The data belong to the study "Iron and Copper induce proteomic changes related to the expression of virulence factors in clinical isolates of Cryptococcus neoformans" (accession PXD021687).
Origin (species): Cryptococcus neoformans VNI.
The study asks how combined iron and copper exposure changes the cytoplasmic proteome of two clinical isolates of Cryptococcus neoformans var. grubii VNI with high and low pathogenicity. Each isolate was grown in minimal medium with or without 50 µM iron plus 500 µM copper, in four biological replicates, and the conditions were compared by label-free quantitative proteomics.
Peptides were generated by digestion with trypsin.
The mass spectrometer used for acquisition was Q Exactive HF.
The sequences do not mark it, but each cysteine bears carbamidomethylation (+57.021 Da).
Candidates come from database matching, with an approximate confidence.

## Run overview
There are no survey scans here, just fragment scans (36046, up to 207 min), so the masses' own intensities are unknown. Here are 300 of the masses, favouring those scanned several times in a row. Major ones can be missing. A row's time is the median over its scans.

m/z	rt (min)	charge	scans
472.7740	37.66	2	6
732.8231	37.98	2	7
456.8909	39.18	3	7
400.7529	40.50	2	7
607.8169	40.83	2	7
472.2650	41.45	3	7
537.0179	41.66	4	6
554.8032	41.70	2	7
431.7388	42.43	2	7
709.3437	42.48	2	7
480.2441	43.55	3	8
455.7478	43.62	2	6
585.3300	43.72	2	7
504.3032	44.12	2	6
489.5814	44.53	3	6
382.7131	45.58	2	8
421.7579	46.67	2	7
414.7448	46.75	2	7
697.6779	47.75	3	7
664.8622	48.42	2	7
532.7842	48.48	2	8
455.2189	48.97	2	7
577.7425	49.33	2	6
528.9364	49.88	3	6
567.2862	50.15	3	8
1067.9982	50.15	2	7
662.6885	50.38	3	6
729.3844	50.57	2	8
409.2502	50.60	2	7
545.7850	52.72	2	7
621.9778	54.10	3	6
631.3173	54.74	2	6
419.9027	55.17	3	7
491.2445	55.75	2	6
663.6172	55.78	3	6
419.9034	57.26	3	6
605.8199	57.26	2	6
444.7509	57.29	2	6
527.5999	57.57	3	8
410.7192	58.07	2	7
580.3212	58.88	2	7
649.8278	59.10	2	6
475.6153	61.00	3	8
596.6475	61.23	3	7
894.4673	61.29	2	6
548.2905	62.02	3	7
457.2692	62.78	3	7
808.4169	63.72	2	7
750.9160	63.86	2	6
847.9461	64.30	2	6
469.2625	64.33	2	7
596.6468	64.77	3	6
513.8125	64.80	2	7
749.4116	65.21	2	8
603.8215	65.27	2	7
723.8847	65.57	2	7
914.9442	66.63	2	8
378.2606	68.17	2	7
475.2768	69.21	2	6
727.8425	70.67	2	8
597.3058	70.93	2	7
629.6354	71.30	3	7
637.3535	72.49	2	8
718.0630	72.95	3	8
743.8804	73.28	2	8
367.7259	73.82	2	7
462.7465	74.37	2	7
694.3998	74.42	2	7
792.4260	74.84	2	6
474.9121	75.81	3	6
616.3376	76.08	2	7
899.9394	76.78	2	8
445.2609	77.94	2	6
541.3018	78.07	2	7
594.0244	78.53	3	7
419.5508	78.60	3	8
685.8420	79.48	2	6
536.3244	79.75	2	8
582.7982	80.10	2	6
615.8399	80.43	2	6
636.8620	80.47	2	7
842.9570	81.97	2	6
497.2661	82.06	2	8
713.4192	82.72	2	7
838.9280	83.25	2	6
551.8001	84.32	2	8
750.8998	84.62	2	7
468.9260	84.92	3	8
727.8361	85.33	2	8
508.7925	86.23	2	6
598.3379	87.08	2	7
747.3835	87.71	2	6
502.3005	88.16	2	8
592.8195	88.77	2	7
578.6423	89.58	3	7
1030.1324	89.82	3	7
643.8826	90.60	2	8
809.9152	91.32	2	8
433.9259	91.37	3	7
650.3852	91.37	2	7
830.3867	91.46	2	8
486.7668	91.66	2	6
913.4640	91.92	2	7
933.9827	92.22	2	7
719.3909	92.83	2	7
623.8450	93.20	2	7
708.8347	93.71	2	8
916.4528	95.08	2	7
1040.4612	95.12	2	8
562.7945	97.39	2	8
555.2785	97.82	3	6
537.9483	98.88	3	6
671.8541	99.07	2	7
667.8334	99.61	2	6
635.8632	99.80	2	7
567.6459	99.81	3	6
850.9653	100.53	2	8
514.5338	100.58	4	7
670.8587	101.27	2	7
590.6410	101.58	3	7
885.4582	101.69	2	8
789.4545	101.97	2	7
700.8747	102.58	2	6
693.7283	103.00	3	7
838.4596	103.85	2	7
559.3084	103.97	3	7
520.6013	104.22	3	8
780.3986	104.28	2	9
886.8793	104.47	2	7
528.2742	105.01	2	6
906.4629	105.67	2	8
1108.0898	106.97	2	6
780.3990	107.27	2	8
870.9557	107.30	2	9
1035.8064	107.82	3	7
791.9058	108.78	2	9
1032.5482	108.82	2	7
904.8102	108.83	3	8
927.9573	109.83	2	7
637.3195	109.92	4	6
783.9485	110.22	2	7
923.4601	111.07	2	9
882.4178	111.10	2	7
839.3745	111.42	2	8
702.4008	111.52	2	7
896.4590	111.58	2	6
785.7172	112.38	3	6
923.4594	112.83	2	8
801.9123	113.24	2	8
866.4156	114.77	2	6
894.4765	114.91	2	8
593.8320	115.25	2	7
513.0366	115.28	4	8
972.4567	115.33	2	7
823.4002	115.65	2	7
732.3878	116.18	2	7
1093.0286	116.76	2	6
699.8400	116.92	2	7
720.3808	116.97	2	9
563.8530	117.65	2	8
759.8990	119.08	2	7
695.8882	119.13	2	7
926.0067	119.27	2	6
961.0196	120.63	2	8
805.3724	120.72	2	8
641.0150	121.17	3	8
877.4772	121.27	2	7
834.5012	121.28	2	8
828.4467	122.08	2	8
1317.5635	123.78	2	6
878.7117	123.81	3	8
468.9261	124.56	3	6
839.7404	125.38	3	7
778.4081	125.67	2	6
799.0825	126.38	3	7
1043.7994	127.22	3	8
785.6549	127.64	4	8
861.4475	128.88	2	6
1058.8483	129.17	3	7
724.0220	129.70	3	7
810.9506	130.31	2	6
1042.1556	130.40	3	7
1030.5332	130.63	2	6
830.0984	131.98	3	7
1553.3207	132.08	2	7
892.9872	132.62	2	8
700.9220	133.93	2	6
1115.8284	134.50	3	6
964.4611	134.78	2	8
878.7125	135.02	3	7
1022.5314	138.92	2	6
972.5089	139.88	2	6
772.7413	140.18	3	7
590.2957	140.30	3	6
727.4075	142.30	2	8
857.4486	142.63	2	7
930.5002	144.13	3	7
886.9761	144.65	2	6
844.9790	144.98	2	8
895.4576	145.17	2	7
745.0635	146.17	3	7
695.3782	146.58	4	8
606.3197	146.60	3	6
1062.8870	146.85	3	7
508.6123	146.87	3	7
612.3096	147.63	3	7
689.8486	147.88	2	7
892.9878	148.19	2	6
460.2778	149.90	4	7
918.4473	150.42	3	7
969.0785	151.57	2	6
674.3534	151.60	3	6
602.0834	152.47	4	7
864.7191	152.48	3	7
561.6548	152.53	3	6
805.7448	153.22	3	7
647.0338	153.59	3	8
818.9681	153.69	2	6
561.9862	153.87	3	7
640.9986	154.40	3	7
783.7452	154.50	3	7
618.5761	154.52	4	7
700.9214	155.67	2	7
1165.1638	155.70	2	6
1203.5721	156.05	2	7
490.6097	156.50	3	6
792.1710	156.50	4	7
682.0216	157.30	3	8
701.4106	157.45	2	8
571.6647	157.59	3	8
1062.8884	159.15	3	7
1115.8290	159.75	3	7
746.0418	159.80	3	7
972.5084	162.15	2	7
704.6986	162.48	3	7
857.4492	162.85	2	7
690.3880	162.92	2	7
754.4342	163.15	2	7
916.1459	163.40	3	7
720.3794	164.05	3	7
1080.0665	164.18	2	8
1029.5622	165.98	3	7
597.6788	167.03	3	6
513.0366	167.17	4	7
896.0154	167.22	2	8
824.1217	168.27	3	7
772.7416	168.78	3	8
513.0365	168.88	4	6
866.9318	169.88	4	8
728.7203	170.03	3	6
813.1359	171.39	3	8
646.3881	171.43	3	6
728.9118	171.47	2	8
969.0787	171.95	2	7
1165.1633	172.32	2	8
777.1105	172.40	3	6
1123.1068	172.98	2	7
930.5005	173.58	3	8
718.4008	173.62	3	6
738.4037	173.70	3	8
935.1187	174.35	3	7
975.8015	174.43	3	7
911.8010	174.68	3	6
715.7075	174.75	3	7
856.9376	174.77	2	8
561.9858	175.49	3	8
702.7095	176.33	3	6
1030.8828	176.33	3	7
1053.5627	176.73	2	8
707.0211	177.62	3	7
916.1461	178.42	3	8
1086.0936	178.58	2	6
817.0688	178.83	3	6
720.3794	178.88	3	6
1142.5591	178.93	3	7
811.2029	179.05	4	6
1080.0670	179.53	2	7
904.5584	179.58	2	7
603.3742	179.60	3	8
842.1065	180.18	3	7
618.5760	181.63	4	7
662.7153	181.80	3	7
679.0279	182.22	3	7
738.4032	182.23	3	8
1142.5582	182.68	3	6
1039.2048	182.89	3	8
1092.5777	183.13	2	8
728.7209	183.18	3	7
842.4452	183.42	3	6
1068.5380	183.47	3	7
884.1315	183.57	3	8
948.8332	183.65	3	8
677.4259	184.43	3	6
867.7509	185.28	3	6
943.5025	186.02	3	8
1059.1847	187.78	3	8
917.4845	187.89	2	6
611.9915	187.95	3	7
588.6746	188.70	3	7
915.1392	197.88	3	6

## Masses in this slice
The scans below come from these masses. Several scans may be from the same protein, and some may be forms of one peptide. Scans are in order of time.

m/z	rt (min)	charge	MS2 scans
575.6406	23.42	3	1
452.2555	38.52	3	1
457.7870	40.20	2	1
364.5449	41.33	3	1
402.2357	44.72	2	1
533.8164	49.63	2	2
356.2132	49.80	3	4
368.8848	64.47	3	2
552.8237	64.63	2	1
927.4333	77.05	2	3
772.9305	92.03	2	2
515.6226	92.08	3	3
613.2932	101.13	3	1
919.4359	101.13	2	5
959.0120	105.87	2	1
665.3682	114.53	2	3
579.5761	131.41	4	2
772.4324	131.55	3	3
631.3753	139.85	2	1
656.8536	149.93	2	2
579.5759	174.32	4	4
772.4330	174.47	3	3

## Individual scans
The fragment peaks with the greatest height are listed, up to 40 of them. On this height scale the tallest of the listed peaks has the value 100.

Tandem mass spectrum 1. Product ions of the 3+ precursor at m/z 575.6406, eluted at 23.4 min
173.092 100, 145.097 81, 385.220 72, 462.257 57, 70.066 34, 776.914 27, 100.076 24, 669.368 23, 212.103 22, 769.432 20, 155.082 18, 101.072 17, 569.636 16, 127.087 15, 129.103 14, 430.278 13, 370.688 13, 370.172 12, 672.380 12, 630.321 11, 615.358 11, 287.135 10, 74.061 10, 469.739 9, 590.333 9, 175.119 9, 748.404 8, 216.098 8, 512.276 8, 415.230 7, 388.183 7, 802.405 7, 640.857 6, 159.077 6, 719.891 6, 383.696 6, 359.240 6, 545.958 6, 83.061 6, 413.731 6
Annotation:
| m/z | ion |
|---|---|
| 70.066 | imm P |
| 74.061 | imm T |
| 101.072 | imm Q |
| 145.097 | a2 |
| 155.082 | b2-H2O |
| 159.077 | int. TG |
| 173.092 | b2 |
| 175.119 | y1 |
| 212.103 | b3-H2O |
| 216.098 | int. TGG |
| 287.135 | b4 |
| 359.240 | y3 |
| 370.172 | b5-H2O |
| 385.220 | y8++ |
| 388.183 | b5 |
| 413.731 | y9++ |
| 415.230 | int. GTKQ |
| 430.278 | y4 |
| 462.257 | y10++ |
| 469.739 | b11-H2O++ |
| 569.636 | parent-H2O+++ |
| 590.333 | y12++ |
| 615.358 | y6 |
| 640.857 | y13++ |
| 669.368 | y14++ |
| 672.380 | y7 |
| 719.891 | y15++ |
| 748.404 | y16++ |
| 769.432 | y8 |
| 776.914 | y17++ |
| 802.405 | b9 |
Candidates:
1. ATGGTGTKQPGPGGQAALR	99%

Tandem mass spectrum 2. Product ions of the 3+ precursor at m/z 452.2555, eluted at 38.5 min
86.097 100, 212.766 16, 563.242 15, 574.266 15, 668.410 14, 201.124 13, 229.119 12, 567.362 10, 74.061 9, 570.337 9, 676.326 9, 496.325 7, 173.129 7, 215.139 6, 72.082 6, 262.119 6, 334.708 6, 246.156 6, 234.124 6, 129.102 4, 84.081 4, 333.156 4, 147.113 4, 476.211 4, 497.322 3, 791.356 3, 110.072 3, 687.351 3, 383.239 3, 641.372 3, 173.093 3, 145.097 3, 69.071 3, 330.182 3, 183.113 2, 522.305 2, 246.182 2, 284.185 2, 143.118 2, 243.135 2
Annotation:
| m/z | ion |
|---|---|
| 72.082 | imm V |
| 74.061 | y1++ |
| 84.081 | imm K-NH3 |
| 86.097 | imm L/I |
| 110.072 | imm H |
| 129.102 | y1-H2O |
| 145.097 | int. TA-CO |
| 147.113 | y1 |
| 173.093 | int. TA |
| 215.139 | int. IT |
| 246.182 | y2 |
| 284.185 | y5++ |
| 334.708 | y6++ |
| 383.239 | y3 |
| 496.325 | y4 |
| 567.362 | y5 |
| 574.266 | b5 |
| 668.410 | y6 |
| 687.351 | b6 |
Candidates:
1. CKEVGITALHVK	99%
Looks chimeric with: LDISDDAR, charge 2, m/z 452.72; its peaks: b2 229.119, y2 246.156, y4 476.211, y5 563.242, y6 676.326, y7 791.356

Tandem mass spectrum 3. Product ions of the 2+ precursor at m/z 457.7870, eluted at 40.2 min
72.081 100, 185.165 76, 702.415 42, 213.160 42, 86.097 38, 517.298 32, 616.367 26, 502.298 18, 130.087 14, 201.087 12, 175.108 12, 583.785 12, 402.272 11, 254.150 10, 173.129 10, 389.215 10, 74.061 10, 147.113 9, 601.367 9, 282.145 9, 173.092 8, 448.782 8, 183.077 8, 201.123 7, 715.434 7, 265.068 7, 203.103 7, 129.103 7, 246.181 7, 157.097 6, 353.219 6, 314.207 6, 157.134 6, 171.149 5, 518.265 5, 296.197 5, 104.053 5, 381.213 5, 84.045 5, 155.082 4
Annotation:
| m/z | ion |
|---|---|
| 72.081 | imm V |
| 74.061 | imm T |
| 84.045 | imm Q-NH3 |
| 86.097 | imm L/I |
| 129.103 | y1-H2O |
| 130.087 | y1-NH3 |
| 147.113 | y1 |
| 173.129 | int. TV-CO |
| 185.165 | a2 |
| 201.123 | int. TV |
| 213.160 | b2 |
| 296.197 | b3-H2O |
| 314.207 | b3 |
| 389.215 | y3 |
| 448.782 | parent-H2O++ |
| 502.298 | y4 |
| 601.367 | y5 |
| 702.415 | y6 |
Candidates:
1. VLTVINQK	99%

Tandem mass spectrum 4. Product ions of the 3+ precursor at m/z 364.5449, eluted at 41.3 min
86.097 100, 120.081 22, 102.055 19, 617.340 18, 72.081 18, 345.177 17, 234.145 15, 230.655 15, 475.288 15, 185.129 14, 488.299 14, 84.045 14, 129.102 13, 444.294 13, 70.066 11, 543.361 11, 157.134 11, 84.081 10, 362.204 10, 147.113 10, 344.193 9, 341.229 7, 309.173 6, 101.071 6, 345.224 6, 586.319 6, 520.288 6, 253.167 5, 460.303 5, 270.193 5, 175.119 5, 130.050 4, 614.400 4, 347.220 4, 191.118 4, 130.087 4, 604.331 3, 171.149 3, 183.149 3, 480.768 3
Annotation:
| m/z | ion |
|---|---|
| 84.045 | imm E-H2O |
| 84.081 | imm K-NH3 |
| 86.097 | imm L/I |
| 101.071 | imm Q |
| 102.055 | imm E |
| 120.081 | imm F |
| 129.102 | y1-H2O |
| 130.087 | y1-NH3 |
| 147.113 | y1 |
| 234.145 | y2 |
| 253.167 | b2-NH3 |
| 270.193 | b2 |
| 309.173 | b5++ |
| 341.229 | b3 |
| 344.193 | y3-H2O |
| 345.177 | y3-NH3 |
| 362.204 | y3 |
| 460.303 | a4 |
| 475.288 | y4 |
| 480.768 | y8-H2O++ |
| 488.299 | b4 |
| 586.319 | y5-H2O |
| 604.331 | y5 |
| 617.340 | b5 |
Candidates:
1. IRAFELQSK	99%

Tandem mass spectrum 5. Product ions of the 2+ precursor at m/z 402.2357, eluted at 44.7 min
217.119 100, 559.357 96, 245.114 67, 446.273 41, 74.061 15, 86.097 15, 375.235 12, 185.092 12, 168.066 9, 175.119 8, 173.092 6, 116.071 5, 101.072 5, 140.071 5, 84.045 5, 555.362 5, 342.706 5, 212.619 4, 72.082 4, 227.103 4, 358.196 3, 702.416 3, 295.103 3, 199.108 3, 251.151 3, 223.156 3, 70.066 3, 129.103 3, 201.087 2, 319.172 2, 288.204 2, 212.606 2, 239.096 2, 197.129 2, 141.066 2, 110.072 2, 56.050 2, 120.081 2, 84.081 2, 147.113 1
Annotation:
| m/z | ion |
|---|---|
| 74.061 | a1 |
| 86.097 | imm L/I |
| 175.119 | y1 |
| 217.119 | a2 |
| 227.103 | b2-H2O |
| 245.114 | b2 |
| 288.204 | y2 |
| 342.706 | y6-H2O++ |
| 358.196 | b3 |
| 375.235 | y3 |
| 446.273 | y4 |
| 559.357 | y5 |
| 702.416 | y6 |
Candidates:
1. TE(me)LASLR	90%

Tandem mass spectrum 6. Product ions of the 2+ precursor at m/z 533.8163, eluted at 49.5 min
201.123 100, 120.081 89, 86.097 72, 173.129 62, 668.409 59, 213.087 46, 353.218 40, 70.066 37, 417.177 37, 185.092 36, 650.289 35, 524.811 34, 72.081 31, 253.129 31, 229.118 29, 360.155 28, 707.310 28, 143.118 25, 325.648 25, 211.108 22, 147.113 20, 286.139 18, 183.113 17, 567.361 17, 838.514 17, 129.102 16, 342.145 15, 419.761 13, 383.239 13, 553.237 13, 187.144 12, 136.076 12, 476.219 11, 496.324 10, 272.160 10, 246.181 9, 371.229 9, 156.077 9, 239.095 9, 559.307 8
Against scan 2, the neutral mass is about 288.13 Da lighter. Shared peaks include that scan's y1, y2, y3, y4, y5 and y6. Moved by the same mass: scan 2's b5 to 286.139 (b3 here).
Annotation:
| m/z | ion |
|---|---|
| 72.081 | imm V |
| 86.097 | imm L/I |
| 129.102 | y1-H2O |
| 147.113 | y1 |
| 201.123 | a2 |
| 211.108 | b2-H2O |
| 229.118 | b2 |
| 246.181 | y2 |
| 272.160 | int. GIT |
| 286.139 | b3 |
| 371.229 | int. VGIT |
| 383.239 | y3 |
| 419.761 | y8++ |
| 496.324 | y4 |
| 524.811 | parent-H2O++ |
| 567.361 | y5 |
| 668.409 | y6 |
| 838.514 | y8 |
Candidates:
1. EVGITALHVK	99%

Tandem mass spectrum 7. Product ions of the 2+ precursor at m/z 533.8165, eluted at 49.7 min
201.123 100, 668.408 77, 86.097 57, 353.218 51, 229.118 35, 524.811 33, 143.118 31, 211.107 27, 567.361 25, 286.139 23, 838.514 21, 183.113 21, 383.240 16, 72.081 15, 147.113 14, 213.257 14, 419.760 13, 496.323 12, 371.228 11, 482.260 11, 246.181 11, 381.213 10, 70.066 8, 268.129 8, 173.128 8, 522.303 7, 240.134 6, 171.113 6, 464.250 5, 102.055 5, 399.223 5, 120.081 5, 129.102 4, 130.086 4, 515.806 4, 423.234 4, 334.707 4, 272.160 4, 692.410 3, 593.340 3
Same precursor as scan 6 and at about the same time. Shared peaks include scan 6's y1, y2, y3, y4, y5, y6, y8 and y8++.
Annotation:
| m/z | ion |
|---|---|
| 72.081 | imm V |
| 86.097 | imm L/I |
| 102.055 | a1 |
| 129.102 | y1-H2O |
| 130.086 | y1-NH3 |
| 143.118 | int. GI-CO |
| 147.113 | y1 |
| 171.113 | int. GI |
| 201.123 | a2 |
| 211.107 | b2-H2O |
| 229.118 | b2 |
| 246.181 | y2 |
| 268.129 | b3-H2O |
| 272.160 | int. GIT |
| 286.139 | b3 |
| 334.707 | y6++ |
| 371.228 | a4 |
| 381.213 | b4-H2O |
| 383.240 | y3 |
| 399.223 | b4 |
| 419.760 | y8++ |
| 423.234 | int. TALH |
| 482.260 | b5-H2O |
| 496.323 | y4 |
| 524.811 | parent-H2O++ |
| 567.361 | y5 |
| 668.408 | y6 |
| 838.514 | y8 |
Candidates:
1. EVGITALHVK	99%

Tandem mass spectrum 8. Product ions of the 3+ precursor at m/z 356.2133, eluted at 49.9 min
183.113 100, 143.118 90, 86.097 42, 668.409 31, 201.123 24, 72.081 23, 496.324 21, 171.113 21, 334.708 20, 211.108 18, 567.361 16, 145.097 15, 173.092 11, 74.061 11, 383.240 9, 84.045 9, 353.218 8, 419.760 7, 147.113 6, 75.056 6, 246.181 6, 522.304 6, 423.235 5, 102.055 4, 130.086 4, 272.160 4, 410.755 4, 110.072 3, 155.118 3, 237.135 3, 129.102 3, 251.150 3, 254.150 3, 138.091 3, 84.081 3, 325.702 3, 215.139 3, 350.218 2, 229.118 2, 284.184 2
Same neutral mass as scan 6, at another charge and at about the same time. Shared peaks include that scan's b2, y1, y2, y3, y4, y5, y6 and y8++.
Annotation:
| m/z | ion |
|---|---|
| 72.081 | imm V |
| 74.061 | y1++ |
| 84.045 | imm E-H2O |
| 84.081 | imm K-NH3 |
| 86.097 | imm L/I |
| 102.055 | a1 |
| 110.072 | imm H |
| 129.102 | y1-H2O |
| 130.086 | y1-NH3 |
| 143.118 | int. GI-CO |
| 145.097 | int. TA-CO |
| 147.113 | y1 |
| 171.113 | int. GI |
| 173.092 | int. TA |
| 201.123 | a2 |
| 211.108 | b2-H2O |
| 215.139 | int. IT |
| 229.118 | b2 |
| 237.135 | int. HV |
| 246.181 | y2 |
| 251.150 | int. LH |
| 254.150 | int. GIT-H2O |
| 272.160 | int. GIT |
| 284.184 | y5++ |
| 325.702 | y6-H2O++ |
| 334.708 | y6++ |
| 350.218 | int. LHV |
| 383.240 | y3 |
| 410.755 | y8-H2O++ |
| 419.760 | y8++ |
| 423.235 | int. TALH |
| 496.324 | y4 |
| 567.361 | y5 |
| 668.409 | y6 |
Candidates:
1. EVGITALHVK	99%

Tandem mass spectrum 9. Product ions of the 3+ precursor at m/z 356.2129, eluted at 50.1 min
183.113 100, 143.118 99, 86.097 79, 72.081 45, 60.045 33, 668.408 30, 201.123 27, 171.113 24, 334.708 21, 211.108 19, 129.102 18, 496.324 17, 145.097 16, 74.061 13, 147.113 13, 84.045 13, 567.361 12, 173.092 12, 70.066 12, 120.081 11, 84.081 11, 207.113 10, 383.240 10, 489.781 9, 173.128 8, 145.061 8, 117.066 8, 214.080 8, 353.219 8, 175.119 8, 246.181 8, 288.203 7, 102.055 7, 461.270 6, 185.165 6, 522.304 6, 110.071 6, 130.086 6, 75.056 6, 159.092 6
The same neutral mass as scan 6, in a different charge state. Shared peaks include that scan's y1, y2, y3, y4, y5 and y6.
Annotation:
| m/z | ion |
|---|---|
| 72.081 | imm V |
| 74.061 | y1++ |
| 84.045 | imm E-H2O |
| 84.081 | imm K-NH3 |
| 86.097 | imm L/I |
| 102.055 | a1 |
| 110.071 | imm H |
| 129.102 | y1-H2O |
| 130.086 | y1-NH3 |
| 143.118 | int. GI-CO |
| 145.097 | int. TA-CO |
| 147.113 | y1 |
| 171.113 | int. GI |
| 173.092 | int. TA |
| 201.123 | a2 |
| 211.108 | b2-H2O |
| 246.181 | y2 |
| 334.708 | y6++ |
| 383.240 | y3 |
| 496.324 | y4 |
| 567.361 | y5 |
| 668.408 | y6 |
Candidates:
1. EVGITALHVK	99%

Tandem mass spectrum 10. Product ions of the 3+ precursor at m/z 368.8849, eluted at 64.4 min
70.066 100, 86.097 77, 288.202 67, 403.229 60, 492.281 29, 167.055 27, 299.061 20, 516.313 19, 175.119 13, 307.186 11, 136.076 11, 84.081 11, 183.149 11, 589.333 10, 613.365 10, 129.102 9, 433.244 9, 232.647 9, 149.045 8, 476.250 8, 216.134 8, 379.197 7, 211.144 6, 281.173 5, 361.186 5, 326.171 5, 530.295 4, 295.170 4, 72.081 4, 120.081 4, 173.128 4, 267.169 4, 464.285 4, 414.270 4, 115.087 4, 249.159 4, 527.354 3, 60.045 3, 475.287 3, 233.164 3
Annotation:
| m/z | ion |
|---|---|
| 60.045 | a1 |
| 70.066 | imm P |
| 84.081 | imm K-NH3 |
| 86.097 | imm L/I |
| 136.076 | imm Y |
| 175.119 | y1 |
| 183.149 | int. LP-CO |
| 211.144 | int. LP |
| 216.134 | b2 |
| 288.202 | y2 |
| 295.170 | b5++ |
| 307.186 | y5++ |
| 326.171 | int. PLD |
| 361.186 | b3-H2O |
| 379.197 | b3 |
| 403.229 | y3 |
| 464.285 | a4 |
| 492.281 | b4 |
| 516.313 | y4 |
| 589.333 | b5 |
| 613.365 | y5 |
Candidates:
1. SKYLPLDLR	99%

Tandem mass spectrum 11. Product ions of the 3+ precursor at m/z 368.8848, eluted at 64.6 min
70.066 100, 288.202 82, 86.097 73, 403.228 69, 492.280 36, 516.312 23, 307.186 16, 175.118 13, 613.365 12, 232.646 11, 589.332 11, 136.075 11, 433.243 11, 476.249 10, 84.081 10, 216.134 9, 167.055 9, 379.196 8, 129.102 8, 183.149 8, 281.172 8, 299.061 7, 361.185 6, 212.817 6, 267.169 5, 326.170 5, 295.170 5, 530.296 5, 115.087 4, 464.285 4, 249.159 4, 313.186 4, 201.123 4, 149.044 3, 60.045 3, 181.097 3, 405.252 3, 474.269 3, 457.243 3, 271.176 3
Same precursor as scan 10 and at about the same time. The peaks in common include scan 10's b5, b5++, y1, y2, y3, y4, y5 and y5++.
Annotation:
| m/z | ion |
|---|---|
| 60.045 | a1 |
| 70.066 | imm P |
| 84.081 | imm K-NH3 |
| 86.097 | imm L/I |
| 136.075 | imm Y |
| 175.118 | y1 |
| 181.097 | b3-H2O++ |
| 216.134 | b2 |
| 271.176 | y2-NH3 |
| 288.202 | y2 |
| 295.170 | b5++ |
| 307.186 | y5++ |
| 326.170 | int. PLD |
| 361.185 | b3-H2O |
| 379.196 | b3 |
| 403.228 | y3 |
| 464.285 | a4 |
| 474.269 | b4-H2O |
| 492.280 | b4 |
| 516.312 | y4 |
| 589.332 | b5 |
| 613.365 | y5 |
Candidates:
1. SKYLPLDLR	99%

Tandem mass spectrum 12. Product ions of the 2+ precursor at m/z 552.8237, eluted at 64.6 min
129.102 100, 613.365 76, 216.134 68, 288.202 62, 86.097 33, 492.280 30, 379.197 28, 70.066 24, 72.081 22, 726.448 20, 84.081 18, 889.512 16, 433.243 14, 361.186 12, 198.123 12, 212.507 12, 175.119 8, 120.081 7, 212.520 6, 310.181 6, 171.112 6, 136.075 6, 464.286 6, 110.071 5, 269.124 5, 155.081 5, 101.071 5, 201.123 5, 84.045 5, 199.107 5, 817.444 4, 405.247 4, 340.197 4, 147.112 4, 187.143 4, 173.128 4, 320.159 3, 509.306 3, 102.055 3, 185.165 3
The same neutral mass as scan 10, at another charge and at about the same time. Shared peaks include that scan's b2, b3, b4, y1, y2 and y5.
Annotation:
| m/z | ion |
|---|---|
| 70.066 | imm P |
| 84.081 | imm K-NH3 |
| 86.097 | imm L/I |
| 136.075 | imm Y |
| 175.119 | y1 |
| 198.123 | b2-H2O |
| 199.107 | b2-NH3 |
| 216.134 | b2 |
| 288.202 | y2 |
| 361.186 | b3-H2O |
| 379.197 | b3 |
| 405.247 | int. KYL |
| 464.286 | a4 |
| 492.280 | b4 |
| 509.306 | y8++ |
| 613.365 | y5 |
| 726.448 | y6 |
| 817.444 | b7 |
| 889.512 | y7 |
Candidates:
1. SKYLPLDLR	99%

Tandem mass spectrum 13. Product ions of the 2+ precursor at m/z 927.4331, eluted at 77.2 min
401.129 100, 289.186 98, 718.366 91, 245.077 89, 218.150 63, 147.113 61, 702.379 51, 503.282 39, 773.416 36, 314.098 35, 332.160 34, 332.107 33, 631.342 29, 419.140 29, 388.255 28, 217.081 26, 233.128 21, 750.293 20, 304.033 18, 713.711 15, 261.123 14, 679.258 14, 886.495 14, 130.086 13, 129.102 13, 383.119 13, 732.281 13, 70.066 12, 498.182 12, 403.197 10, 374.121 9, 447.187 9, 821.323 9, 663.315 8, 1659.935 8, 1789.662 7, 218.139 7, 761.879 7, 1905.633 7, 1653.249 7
Annotation:
| m/z | ion |
|---|---|
| 70.066 | imm P |
| 129.102 | y1-H2O |
| 130.086 | y1-NH3 |
| 147.113 | y1 |
| 217.081 | a2 |
| 218.150 | y2 |
| 233.128 | int. PY-CO |
| 245.077 | b2 |
| 261.123 | int. PY |
| 289.186 | y3 |
| 314.098 | b3-H2O |
| 332.107 | b3 |
| 332.160 | int. PYA |
| 388.255 | y4 |
| 401.129 | b4-H2O |
| 403.197 | int. PYAA |
| 419.140 | b4 |
| 498.182 | b5-H2O |
| 503.282 | y5 |
| 631.342 | y6 |
| 663.315 | int. PYAAM(ox)L |
| 679.258 | b6 |
| 702.379 | y7 |
| 718.366 | y14++ |
| 732.281 | b7-H2O |
| 750.293 | b7 |
| 761.879 | y15++ |
| 773.416 | y8 |
| 821.323 | b8 |
| 886.495 | y9 |
Candidates:
1. DESSPYAAM(ox)LAAQDVAAK	99%

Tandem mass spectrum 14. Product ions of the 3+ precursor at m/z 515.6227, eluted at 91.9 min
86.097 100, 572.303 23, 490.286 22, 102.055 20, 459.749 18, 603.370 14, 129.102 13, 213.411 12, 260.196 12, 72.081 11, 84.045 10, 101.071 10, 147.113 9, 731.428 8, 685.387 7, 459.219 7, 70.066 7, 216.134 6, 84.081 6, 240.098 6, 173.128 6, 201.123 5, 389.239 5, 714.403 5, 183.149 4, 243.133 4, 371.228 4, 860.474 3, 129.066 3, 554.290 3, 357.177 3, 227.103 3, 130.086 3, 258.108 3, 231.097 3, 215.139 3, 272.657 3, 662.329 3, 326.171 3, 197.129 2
Annotation:
| m/z | ion |
|---|---|
| 84.045 | imm E-H2O |
| 84.081 | imm K-NH3 |
| 86.097 | imm L/I |
| 101.071 | imm Q |
| 102.055 | imm E |
| 129.102 | y1-H2O |
| 130.086 | y1-NH3 |
| 147.113 | y1 |
| 197.129 | int. LT-H2O |
| 215.139 | int. LT |
| 216.134 | b2 |
| 231.097 | int. TE |
| 240.098 | int. EQ-H2O |
| 243.133 | int. LE |
| 258.108 | int. EQ |
| 260.196 | y2 |
| 357.177 | int. QDL |
| 371.228 | y3-H2O |
| 389.239 | y3 |
| 459.219 | b4 |
| 490.286 | y4 |
| 554.290 | b5-H2O |
| 572.303 | b5 |
| 603.370 | y5 |
| 685.387 | b6 |
| 714.403 | y6-NH3 |
| 731.428 | y6 |
| 860.474 | y7 |
Candidates:
1. SKQDLLEQLTELK	99%

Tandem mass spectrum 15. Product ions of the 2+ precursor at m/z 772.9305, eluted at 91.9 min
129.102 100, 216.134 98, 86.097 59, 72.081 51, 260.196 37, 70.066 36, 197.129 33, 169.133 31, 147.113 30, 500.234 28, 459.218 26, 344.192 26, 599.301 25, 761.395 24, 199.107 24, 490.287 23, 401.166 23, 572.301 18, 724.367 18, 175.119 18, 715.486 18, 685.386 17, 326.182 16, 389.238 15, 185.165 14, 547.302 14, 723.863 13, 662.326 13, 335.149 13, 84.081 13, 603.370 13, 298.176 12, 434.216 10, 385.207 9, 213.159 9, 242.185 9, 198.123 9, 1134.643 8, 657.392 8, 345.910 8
The same neutral mass as scan 14, in a different charge state and at about the same time. The peaks in common include that scan's b4, b5, b6, y1, y2, y3, y4 and y5.
Annotation:
| m/z | ion |
|---|---|
| 84.081 | imm K-NH3 |
| 86.097 | imm L/I |
| 129.102 | y1-H2O |
| 147.113 | y1 |
| 198.123 | b2-H2O |
| 199.107 | b2-NH3 |
| 216.134 | b2 |
| 242.185 | y2-H2O |
| 260.196 | y2 |
| 326.182 | b3-H2O |
| 344.192 | b3 |
| 389.238 | y3 |
| 459.218 | b4 |
| 490.287 | y4 |
| 572.301 | b5 |
| 603.370 | y5 |
| 657.392 | a6 |
| 685.386 | b6 |
Candidates:
1. SKQDLLEQLTELK	99%
Looks chimeric with: VPTSDVSVVDLVCR, charge 2, m/z 773.40; its peaks: y1 175.119, b2 197.129, b3 298.176, y2 335.149, b4 385.207, y3 434.216, b5 500.234, y4 547.302, b6 599.301, y5 662.326, y6 761.395

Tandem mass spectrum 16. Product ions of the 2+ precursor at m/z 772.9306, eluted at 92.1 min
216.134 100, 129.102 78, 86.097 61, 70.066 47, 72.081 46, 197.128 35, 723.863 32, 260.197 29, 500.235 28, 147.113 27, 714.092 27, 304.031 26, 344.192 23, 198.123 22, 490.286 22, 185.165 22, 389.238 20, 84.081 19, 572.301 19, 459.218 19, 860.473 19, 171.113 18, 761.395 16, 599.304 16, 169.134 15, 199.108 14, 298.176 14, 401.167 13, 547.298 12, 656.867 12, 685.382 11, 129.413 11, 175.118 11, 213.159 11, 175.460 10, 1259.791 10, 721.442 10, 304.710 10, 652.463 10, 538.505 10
Same precursor as scan 15 and at about the same time. Shared peaks include scan 15's b3, b4, b5, b6, y1, y2, y3 and y4.
Annotation:
| m/z | ion |
|---|---|
| 84.081 | imm K-NH3 |
| 86.097 | imm L/I |
| 129.102 | y1-H2O |
| 147.113 | y1 |
| 198.123 | b2-H2O |
| 199.108 | b2-NH3 |
| 216.134 | b2 |
| 260.197 | y2 |
| 344.192 | b3 |
| 389.238 | y3 |
| 459.218 | b4 |
| 490.286 | y4 |
| 572.301 | b5 |
| 685.382 | b6 |
| 860.473 | y7 |
Candidates:
1. SKQDLLEQLTELK	99%
Looks chimeric with: VPTSDVSVVDLVCR, charge 2, m/z 773.40; its peaks: y1 175.118, b2 197.128, b3 298.176, b5 500.235, y4 547.298, b6 599.304, y6 761.395

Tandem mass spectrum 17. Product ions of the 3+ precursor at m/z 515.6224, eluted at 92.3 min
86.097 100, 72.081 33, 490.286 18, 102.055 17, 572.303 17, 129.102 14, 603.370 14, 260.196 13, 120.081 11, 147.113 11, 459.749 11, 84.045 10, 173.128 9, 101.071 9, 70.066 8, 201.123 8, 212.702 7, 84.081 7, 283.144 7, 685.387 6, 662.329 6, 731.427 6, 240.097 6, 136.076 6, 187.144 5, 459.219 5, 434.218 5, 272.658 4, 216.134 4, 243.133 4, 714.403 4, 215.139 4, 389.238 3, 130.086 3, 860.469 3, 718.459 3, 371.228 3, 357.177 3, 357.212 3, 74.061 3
Same precursor as scan 14 and at about the same time. The peaks in common include scan 14's b6, y1, y2, y3, y4, y5, y6 and y7.
Annotation:
| m/z | ion |
|---|---|
| 74.061 | y1++ |
| 84.045 | imm E-H2O |
| 84.081 | imm K-NH3 |
| 86.097 | imm L/I |
| 101.071 | imm Q |
| 102.055 | imm E |
| 129.102 | y1-H2O |
| 130.086 | y1-NH3 |
| 147.113 | y1 |
| 187.144 | int. LT-CO |
| 215.139 | int. LT |
| 216.134 | b2 |
| 243.133 | int. LE |
| 260.196 | y2 |
| 357.177 | int. QDL |
| 357.212 | y6-H2O++ |
| 371.228 | y3-H2O |
| 389.238 | y3 |
| 459.219 | b4 |
| 490.286 | y4 |
| 572.303 | b5 |
| 603.370 | y5 |
| 685.387 | b6 |
| 714.403 | y6-NH3 |
| 731.427 | y6 |
| 860.469 | y7 |
Candidates:
1. SKQDLLEQLTELK	99%

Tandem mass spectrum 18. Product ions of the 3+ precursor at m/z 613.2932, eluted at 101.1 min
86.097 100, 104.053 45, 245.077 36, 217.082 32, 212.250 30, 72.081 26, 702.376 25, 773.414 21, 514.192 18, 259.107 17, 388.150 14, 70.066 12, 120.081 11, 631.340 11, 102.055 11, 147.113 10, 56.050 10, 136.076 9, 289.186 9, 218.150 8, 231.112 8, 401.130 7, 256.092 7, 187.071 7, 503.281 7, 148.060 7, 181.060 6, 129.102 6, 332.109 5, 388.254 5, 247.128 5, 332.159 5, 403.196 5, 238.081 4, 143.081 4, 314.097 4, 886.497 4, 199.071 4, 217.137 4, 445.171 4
Compared with scan 13, this peptide measures about 15.99 Da lighter. Recurring here: scan 13's y2, y3, y4, y5, y6, y7, y8 and y9.
Annotation:
| m/z | ion |
|---|---|
| 70.066 | imm P |
| 72.081 | imm V |
| 86.097 | imm L/I |
| 102.055 | imm E |
| 104.053 | imm M |
| 129.102 | y1-H2O |
| 136.076 | imm Y |
| 143.081 | int. AA |
| 147.113 | y1 |
| 217.082 | a2 |
| 218.150 | y2 |
| 245.077 | b2 |
| 289.186 | y3 |
| 314.097 | b3-H2O |
| 332.109 | b3 |
| 332.159 | int. PYA |
| 388.254 | y4 |
| 401.130 | b4-H2O |
| 403.196 | int. PYAA |
| 503.281 | y5 |
| 631.340 | y6 |
| 702.376 | y7 |
| 773.414 | y8 |
| 886.497 | y9 |
Candidates:
1. DESSPYAAMLAAQDVAAK	99%

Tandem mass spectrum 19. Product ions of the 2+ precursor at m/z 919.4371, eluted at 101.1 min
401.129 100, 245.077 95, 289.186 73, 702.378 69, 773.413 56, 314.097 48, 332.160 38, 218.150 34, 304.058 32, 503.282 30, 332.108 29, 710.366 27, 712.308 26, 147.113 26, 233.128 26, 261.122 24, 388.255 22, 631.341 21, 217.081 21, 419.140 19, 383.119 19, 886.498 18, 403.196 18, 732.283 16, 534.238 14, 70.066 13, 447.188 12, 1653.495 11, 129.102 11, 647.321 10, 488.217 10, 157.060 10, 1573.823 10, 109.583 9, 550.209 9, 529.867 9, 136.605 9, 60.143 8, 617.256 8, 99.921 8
Same neutral mass as scan 18, in a different charge state and at about the same time. Recurring here: that scan's y2, y3, y4, y5, y6, y7, y8 and y9.
Annotation:
| m/z | ion |
|---|---|
| 70.066 | imm P |
| 129.102 | y1-H2O |
| 147.113 | y1 |
| 217.081 | a2 |
| 218.150 | y2 |
| 233.128 | int. PY-CO |
| 245.077 | b2 |
| 261.122 | int. PY |
| 289.186 | y3 |
| 314.097 | b3-H2O |
| 332.108 | b3 |
| 332.160 | int. PYA |
| 388.255 | y4 |
| 401.129 | b4-H2O |
| 403.196 | int. PYAA |
| 419.140 | b4 |
| 503.282 | y5 |
| 534.238 | int. PYAAM |
| 631.341 | y6 |
| 647.321 | int. PYAAML |
| 702.378 | y7 |
| 710.366 | y14++ |
| 732.283 | b7-H2O |
| 773.413 | y8 |
| 886.498 | y9 |
Candidates:
1. DESSPYAAMLAAQDVAAK	99%

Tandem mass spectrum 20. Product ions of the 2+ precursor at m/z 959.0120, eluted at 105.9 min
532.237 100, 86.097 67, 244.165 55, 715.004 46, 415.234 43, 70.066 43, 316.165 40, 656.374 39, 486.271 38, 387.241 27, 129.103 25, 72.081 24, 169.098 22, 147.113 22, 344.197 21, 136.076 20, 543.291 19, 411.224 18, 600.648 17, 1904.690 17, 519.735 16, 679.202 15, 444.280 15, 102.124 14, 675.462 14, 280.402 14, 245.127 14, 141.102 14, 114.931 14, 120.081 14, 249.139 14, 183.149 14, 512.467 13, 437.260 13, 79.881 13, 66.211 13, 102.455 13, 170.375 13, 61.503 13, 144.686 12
Annotation:
| m/z | ion |
|---|---|
| 70.066 | imm P |
| 72.081 | imm V |
| 86.097 | imm L/I |
| 120.081 | imm F |
| 129.103 | y1-H2O |
| 136.076 | imm Y |
| 141.102 | a2 |
| 147.113 | y1 |
| 169.098 | b2 |
| 244.165 | y2 |
| 245.127 | int. PF |
| 316.165 | b3 |
| 344.197 | int. PFV |
| 387.241 | a4 |
| 415.234 | b4 |
| 444.280 | y4 |
| 486.271 | b5 |
| 543.291 | b6 |
| 656.374 | b7 |
Candidates:
1. APFVAGIASYPGNIDSLPK	99%

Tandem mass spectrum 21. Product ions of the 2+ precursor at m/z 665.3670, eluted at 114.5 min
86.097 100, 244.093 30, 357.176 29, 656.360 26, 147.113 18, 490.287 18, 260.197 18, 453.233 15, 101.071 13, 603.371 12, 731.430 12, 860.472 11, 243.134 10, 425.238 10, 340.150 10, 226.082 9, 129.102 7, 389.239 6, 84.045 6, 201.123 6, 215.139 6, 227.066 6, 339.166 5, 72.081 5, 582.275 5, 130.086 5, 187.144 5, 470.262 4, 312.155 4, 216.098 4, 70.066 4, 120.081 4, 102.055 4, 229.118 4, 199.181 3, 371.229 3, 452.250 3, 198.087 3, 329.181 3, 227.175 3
Compared with scan 17, this peptide measures about 215.13 Da lighter. Shared peaks include that scan's y1, y2, y3, y4, y5, y6 and y7. Shifted by that mass: scan 17's b4 to 244.093 (b2 here), b5 to 357.176 (b3 here), b6 to 470.262 (b4 here).
Annotation:
| m/z | ion |
|---|---|
| 84.045 | imm E-H2O |
| 86.097 | imm L/I |
| 101.071 | a1 |
| 102.055 | imm E |
| 129.102 | y1-H2O |
| 130.086 | y1-NH3 |
| 147.113 | y1 |
| 187.144 | int. LT-CO |
| 199.181 | int. LL-CO |
| 201.123 | int. DL-CO |
| 215.139 | int. LT |
| 216.098 | a2 |
| 226.082 | b2-H2O |
| 227.066 | b2-NH3 |
| 227.175 | int. LL |
| 229.118 | int. DL |
| 243.134 | int. LE |
| 244.093 | b2 |
| 260.197 | y2 |
| 329.181 | a3 |
| 339.166 | b3-H2O |
| 340.150 | b3-NH3 |
| 357.176 | b3 |
| 371.229 | y3-H2O |
| 389.239 | y3 |
| 452.250 | b4-H2O |
| 453.233 | b4-NH3 |
| 470.262 | b4 |
| 490.287 | y4 |
| 582.275 | b5-NH3 |
| 603.371 | y5 |
| 656.360 | parent-H2O++ |
| 731.430 | y6 |
| 860.472 | y7 |
Candidates:
1. QDLLEQLTELK	99%

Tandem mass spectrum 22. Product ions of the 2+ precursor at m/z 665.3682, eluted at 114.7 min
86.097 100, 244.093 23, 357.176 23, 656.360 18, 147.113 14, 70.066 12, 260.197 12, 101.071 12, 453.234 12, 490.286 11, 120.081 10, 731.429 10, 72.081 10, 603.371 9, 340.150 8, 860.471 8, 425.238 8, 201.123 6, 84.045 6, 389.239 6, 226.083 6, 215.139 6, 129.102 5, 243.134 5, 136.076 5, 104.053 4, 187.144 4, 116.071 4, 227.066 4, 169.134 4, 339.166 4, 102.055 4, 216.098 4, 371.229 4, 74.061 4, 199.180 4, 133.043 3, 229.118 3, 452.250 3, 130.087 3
The same precursor as scan 21 and at about the same time. Shared peaks include scan 21's b3, y1, y2, y3, y4, y5, y6 and y7.
Annotation:
| m/z | ion |
|---|---|
| 74.061 | imm T |
| 84.045 | imm E-H2O |
| 86.097 | imm L/I |
| 101.071 | a1 |
| 102.055 | imm E |
| 129.102 | y1-H2O |
| 130.087 | y1-NH3 |
| 147.113 | y1 |
| 187.144 | int. LT-CO |
| 201.123 | int. DL-CO |
| 215.139 | int. LT |
| 216.098 | a2 |
| 226.083 | b2-H2O |
| 227.066 | b2-NH3 |
| 229.118 | int. DL |
| 243.134 | int. LE |
| 244.093 | b2 |
| 260.197 | y2 |
| 339.166 | b3-H2O |
| 340.150 | b3-NH3 |
| 357.176 | b3 |
| 371.229 | y3-H2O |
| 389.239 | y3 |
| 452.250 | b4-H2O |
| 453.234 | b4-NH3 |
| 490.286 | y4 |
| 603.371 | y5 |
| 656.360 | parent-H2O++ |
| 731.429 | y6 |
| 860.471 | y7 |
Candidates:
1. QDLLEQLTELK	99%

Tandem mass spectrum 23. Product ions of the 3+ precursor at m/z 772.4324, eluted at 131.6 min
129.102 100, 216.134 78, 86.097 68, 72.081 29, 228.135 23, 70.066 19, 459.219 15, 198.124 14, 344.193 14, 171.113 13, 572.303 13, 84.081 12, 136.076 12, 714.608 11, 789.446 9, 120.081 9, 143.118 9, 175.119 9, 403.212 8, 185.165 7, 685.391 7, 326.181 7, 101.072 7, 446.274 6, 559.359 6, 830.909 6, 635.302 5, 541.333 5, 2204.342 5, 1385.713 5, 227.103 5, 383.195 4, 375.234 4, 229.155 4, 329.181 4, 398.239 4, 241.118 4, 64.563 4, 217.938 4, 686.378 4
Against scan 16, the neutral mass is about 770.43 Da heavier. Recurring here: scan 16's b2, b3, b4, b5 and b6.
Annotation:
| m/z | ion |
|---|---|
| 84.081 | imm K-NH3 |
| 86.097 | imm L/I |
| 101.072 | imm Q |
| 175.119 | y1 |
| 198.124 | b2-H2O |
| 216.134 | b2 |
| 326.181 | b3-H2O |
| 344.193 | b3 |
| 375.234 | y3 |
| 446.274 | y4 |
| 459.219 | b4 |
| 559.359 | y5 |
| 572.303 | b5 |
| 685.391 | b6 |
| 789.446 | y7 |
Candidates:
1. SKQDLLEQLTELKTELASLR	99%

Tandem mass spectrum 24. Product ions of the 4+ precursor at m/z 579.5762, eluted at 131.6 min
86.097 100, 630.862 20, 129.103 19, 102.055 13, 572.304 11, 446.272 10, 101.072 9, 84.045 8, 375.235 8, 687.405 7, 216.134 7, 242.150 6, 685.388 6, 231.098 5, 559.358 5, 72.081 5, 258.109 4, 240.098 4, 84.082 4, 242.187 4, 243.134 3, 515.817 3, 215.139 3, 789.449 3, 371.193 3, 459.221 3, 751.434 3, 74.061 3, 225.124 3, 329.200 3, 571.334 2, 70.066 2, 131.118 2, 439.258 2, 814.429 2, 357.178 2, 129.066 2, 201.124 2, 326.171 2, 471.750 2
The same neutral mass as scan 23, in a different charge state and at about the same time. Shared peaks include scan 23's b2, b4, b5, b6, y3, y4, y5 and y7.
Annotation:
| m/z | ion |
|---|---|
| 74.061 | imm T |
| 84.045 | imm E-H2O |
| 84.082 | imm K-NH3 |
| 86.097 | imm L/I |
| 101.072 | imm Q |
| 102.055 | imm E |
| 201.124 | int. SL |
| 215.139 | int. LT |
| 216.134 | b2 |
| 225.124 | int. LE-H2O |
| 231.098 | int. TE |
| 240.098 | int. EQ-H2O |
| 242.150 | int. QL |
| 242.187 | int. LK |
| 243.134 | int. LE |
| 258.109 | int. EQ |
| 357.178 | int. QDL |
| 371.193 | int. LEQ |
| 375.235 | y3 |
| 446.272 | y4 |
| 459.221 | b4 |
| 471.750 | b8++ |
| 515.817 | y9++ |
| 559.358 | y5 |
| 571.334 | y10-H2O++ |
| 572.304 | b5 |
| 630.862 | y11++ |
| 685.388 | b6 |
| 687.405 | y12++ |
| 751.434 | y13++ |
| 789.449 | y7 |
| 814.429 | b7 |
Candidates:
1. SKQDLLEQLTELKTELASLR	99%

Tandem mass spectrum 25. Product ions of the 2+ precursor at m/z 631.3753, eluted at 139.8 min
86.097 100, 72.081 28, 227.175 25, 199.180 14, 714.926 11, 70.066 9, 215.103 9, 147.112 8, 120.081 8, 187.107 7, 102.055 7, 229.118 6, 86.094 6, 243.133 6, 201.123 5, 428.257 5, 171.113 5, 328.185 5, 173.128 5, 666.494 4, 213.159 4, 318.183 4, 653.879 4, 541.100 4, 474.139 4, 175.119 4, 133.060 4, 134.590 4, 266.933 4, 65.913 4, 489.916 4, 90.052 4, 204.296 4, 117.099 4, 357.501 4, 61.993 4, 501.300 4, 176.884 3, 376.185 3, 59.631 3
Annotation: no assignments
Candidates: not identified

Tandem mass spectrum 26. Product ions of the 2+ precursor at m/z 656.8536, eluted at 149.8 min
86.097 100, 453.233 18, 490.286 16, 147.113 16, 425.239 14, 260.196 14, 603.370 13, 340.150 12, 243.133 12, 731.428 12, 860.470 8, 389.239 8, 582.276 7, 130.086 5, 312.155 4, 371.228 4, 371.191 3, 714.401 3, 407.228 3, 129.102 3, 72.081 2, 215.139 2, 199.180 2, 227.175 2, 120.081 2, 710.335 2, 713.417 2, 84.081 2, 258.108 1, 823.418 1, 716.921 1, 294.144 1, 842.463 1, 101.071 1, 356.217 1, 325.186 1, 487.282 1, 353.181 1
Relative to scan 21, this peptide measures about 17.03 Da lighter. Recurring here: that scan's y1, y2, y3, y4, y5, y6 and y7. Shifted by that mass: scan 21's b3 to 340.150, b4 to 453.233.
Annotation:
| m/z | ion |
|---|---|
| 84.081 | imm K-NH3 |
| 86.097 | imm L/I |
| 101.071 | imm Q |
| 129.102 | y1-H2O |
| 130.086 | y1-NH3 |
| 147.113 | y1 |
| 199.180 | int. LL-CO |
| 215.139 | int. LT |
| 227.175 | int. LL |
| 243.133 | int. LE |
| 258.108 | int. EQ |
| 260.196 | y2 |
| 312.155 | a3 |
| 340.150 | b3 |
| 353.181 | int. LEQ-H2O |
| 356.217 | int. LLE |
| 371.191 | int. LEQ |
| 371.228 | y3-H2O |
| 389.239 | y3 |
| 425.239 | a4 |
| 453.233 | b4 |
| 487.282 | y8++ |
| 490.286 | y4 |
| 582.276 | b5 |
| 603.370 | y5 |
| 710.335 | b6 |
| 713.417 | y6-H2O |
| 714.401 | y6-NH3 |
| 731.428 | y6 |
| 823.418 | b7 |
| 842.463 | y7-H2O |
| 860.470 | y7 |
Candidates:
1. (pyro)-QDLLEQLTELK	99%

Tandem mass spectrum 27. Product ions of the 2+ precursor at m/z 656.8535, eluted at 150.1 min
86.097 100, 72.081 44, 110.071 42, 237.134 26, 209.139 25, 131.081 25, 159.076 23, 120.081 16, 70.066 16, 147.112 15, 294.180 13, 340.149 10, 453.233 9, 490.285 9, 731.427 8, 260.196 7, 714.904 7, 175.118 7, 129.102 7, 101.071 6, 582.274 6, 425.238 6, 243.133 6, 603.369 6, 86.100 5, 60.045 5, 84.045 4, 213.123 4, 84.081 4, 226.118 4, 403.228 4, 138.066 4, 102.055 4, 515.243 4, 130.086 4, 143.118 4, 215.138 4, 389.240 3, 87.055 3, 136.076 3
The same precursor as scan 26 and at about the same time. The peaks in common include scan 26's b4, b5, y1, y2, y3, y4, y5 and y6.
Annotation:
| m/z | ion |
|---|---|
| 84.045 | a1 |
| 84.081 | imm K-NH3 |
| 86.097 | imm L/I |
| 101.071 | imm Q |
| 102.055 | imm E |
| 129.102 | y1-H2O |
| 130.086 | y1-NH3 |
| 147.112 | y1 |
| 260.196 | y2 |
| 340.149 | b3 |
| 389.240 | y3 |
| 425.238 | a4 |
| 453.233 | b4 |
| 490.285 | y4 |
| 582.274 | b5 |
| 603.369 | y5 |
| 731.427 | y6 |
Candidates:
1. (pyro)-QDLLEQLTELK	99%

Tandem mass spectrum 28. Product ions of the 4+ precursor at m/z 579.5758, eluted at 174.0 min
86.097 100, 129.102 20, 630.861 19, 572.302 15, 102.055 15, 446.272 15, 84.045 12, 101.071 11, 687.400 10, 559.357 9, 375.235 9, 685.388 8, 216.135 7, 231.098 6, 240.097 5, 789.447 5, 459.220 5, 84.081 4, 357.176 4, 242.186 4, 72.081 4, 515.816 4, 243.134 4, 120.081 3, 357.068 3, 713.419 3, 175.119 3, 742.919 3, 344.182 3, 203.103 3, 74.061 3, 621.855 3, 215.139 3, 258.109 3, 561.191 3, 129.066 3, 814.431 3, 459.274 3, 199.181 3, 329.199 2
Same neutral mass as scan 23, at another charge, but 42 min later. Shared peaks include that scan's b4, b5, b6, y1, y3, y4, y5 and y7.
Annotation:
| m/z | ion |
|---|---|
| 74.061 | imm T |
| 84.045 | imm E-H2O |
| 84.081 | imm K-NH3 |
| 86.097 | imm L/I |
| 101.071 | imm Q |
| 102.055 | imm E |
| 175.119 | y1 |
| 203.103 | int. TE-CO |
| 215.139 | int. LT |
| 216.135 | b2 |
| 231.098 | int. TE |
| 240.097 | int. EQ-H2O |
| 242.186 | int. LK |
| 243.134 | int. LE |
| 258.109 | int. EQ |
| 344.182 | int. LTE |
| 357.176 | int. QDL |
| 375.235 | y3 |
| 446.272 | y4 |
| 459.220 | b4 |
| 459.274 | y8++ |
| 515.816 | y9++ |
| 559.357 | y5 |
| 572.302 | b5 |
| 621.855 | y11-H2O++ |
| 630.861 | y11++ |
| 685.388 | b6 |
| 687.400 | y12++ |
| 742.919 | y13-NH3++ |
| 789.447 | y7 |
| 814.431 | b7 |
Candidates:
1. SKQDLLEQLTELKTELASLR	99%

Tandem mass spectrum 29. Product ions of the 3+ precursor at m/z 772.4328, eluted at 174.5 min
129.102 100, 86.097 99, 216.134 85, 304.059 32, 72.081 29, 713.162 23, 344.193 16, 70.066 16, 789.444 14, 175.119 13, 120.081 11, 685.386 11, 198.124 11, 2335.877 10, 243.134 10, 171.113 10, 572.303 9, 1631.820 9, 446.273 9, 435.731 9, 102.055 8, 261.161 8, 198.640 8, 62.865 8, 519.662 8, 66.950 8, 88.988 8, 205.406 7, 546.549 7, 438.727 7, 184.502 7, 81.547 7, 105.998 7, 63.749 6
Same neutral mass as scan 24, at another charge, but 43 min later. Recurring here: scan 24's b2, b5, b6, y4 and y7.
Annotation:
| m/z | ion |
|---|---|
| 86.097 | imm L/I |
| 102.055 | imm E |
| 175.119 | y1 |
| 198.124 | b2-H2O |
| 216.134 | b2 |
| 243.134 | int. LE |
| 344.193 | b3 |
| 446.273 | y4 |
| 572.303 | b5 |
| 685.386 | b6 |
| 789.444 | y7 |
Candidates:
1. SKQDLLEQLTELKTELASLR	90%

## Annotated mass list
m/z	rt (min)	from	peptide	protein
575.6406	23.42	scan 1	ATGGTGTKQPGPGGQAALR	Small subunit ribosomal protein S14 (J9VUD6)
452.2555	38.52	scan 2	CKEVGITALHVK	Small subunit ribosomal protein S14 (J9VUD6)
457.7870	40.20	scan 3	VLTVINQK	Large subunit ribosomal protein L29 (J9VF13)
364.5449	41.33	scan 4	IRAFELQSK	Large subunit ribosomal protein L29 (J9VF13)
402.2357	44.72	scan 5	TE(me)LASLR	Large subunit ribosomal protein L29 (J9VF13)
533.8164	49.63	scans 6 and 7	EVGITALHVK	Small subunit ribosomal protein S14 (J9VUD6)
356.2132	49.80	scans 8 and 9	EVGITALHVK	Small subunit ribosomal protein S14 (J9VUD6)
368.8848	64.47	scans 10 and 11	SKYLPLDLR	Large subunit ribosomal protein L29 (J9VF13)
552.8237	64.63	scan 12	SKYLPLDLR	Large subunit ribosomal protein L29 (J9VF13)
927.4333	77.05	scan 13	DESSPYAAM(ox)LAAQDVAAK	Small subunit ribosomal protein S14 (J9VUD6)
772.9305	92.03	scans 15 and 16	SKQDLLEQLTELK	Large subunit ribosomal protein L29 (J9VF13)
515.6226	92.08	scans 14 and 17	SKQDLLEQLTELK	Large subunit ribosomal protein L29 (J9VF13)
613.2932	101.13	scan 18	DESSPYAAMLAAQDVAAK	Small subunit ribosomal protein S14 (J9VUD6)
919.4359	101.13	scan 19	DESSPYAAMLAAQDVAAK	Small subunit ribosomal protein S14 (J9VUD6)
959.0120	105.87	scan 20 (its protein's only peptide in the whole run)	APFVAGIASYPGNIDSLPK	Defective in cullin neddylation protein (J9VQ44) (rests on one peptide)
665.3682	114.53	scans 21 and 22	QDLLEQLTELK	Large subunit ribosomal protein L29 (J9VF13)
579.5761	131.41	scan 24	SKQDLLEQLTELKTELASLR	Large subunit ribosomal protein L29 (J9VF13)
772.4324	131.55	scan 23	SKQDLLEQLTELKTELASLR	Large subunit ribosomal protein L29 (J9VF13)
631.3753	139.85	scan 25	unknown	-
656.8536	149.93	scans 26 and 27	(pyro)-QDLLEQLTELK	Large subunit ribosomal protein L29 (J9VF13)
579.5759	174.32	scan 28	SKQDLLEQLTELKTELASLR	Large subunit ribosomal protein L29 (J9VF13)
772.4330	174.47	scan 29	SKQDLLEQLTELKTELASLR	Large subunit ribosomal protein L29 (J9VF13)

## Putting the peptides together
- Scans 1, 2, 6, 7, 8, 9, 13, 18 and 19: 4 peptides of Small subunit ribosomal protein S14 (CNAG_05904, J9VUD6). These scans cover residues 66-95 and 98-116 of its 150 residues.
- Scans 3, 4, 5, 10, 11, 12, 14, 15, 16, 17, 21, 22, 23, 24, 26, 27, 28 and 29: 7 peptides of Large subunit ribosomal protein L29 (CNAG_00771, J9VF13). These scans cover residues 8-36, 61-68 and 80-88 of its 127 residues.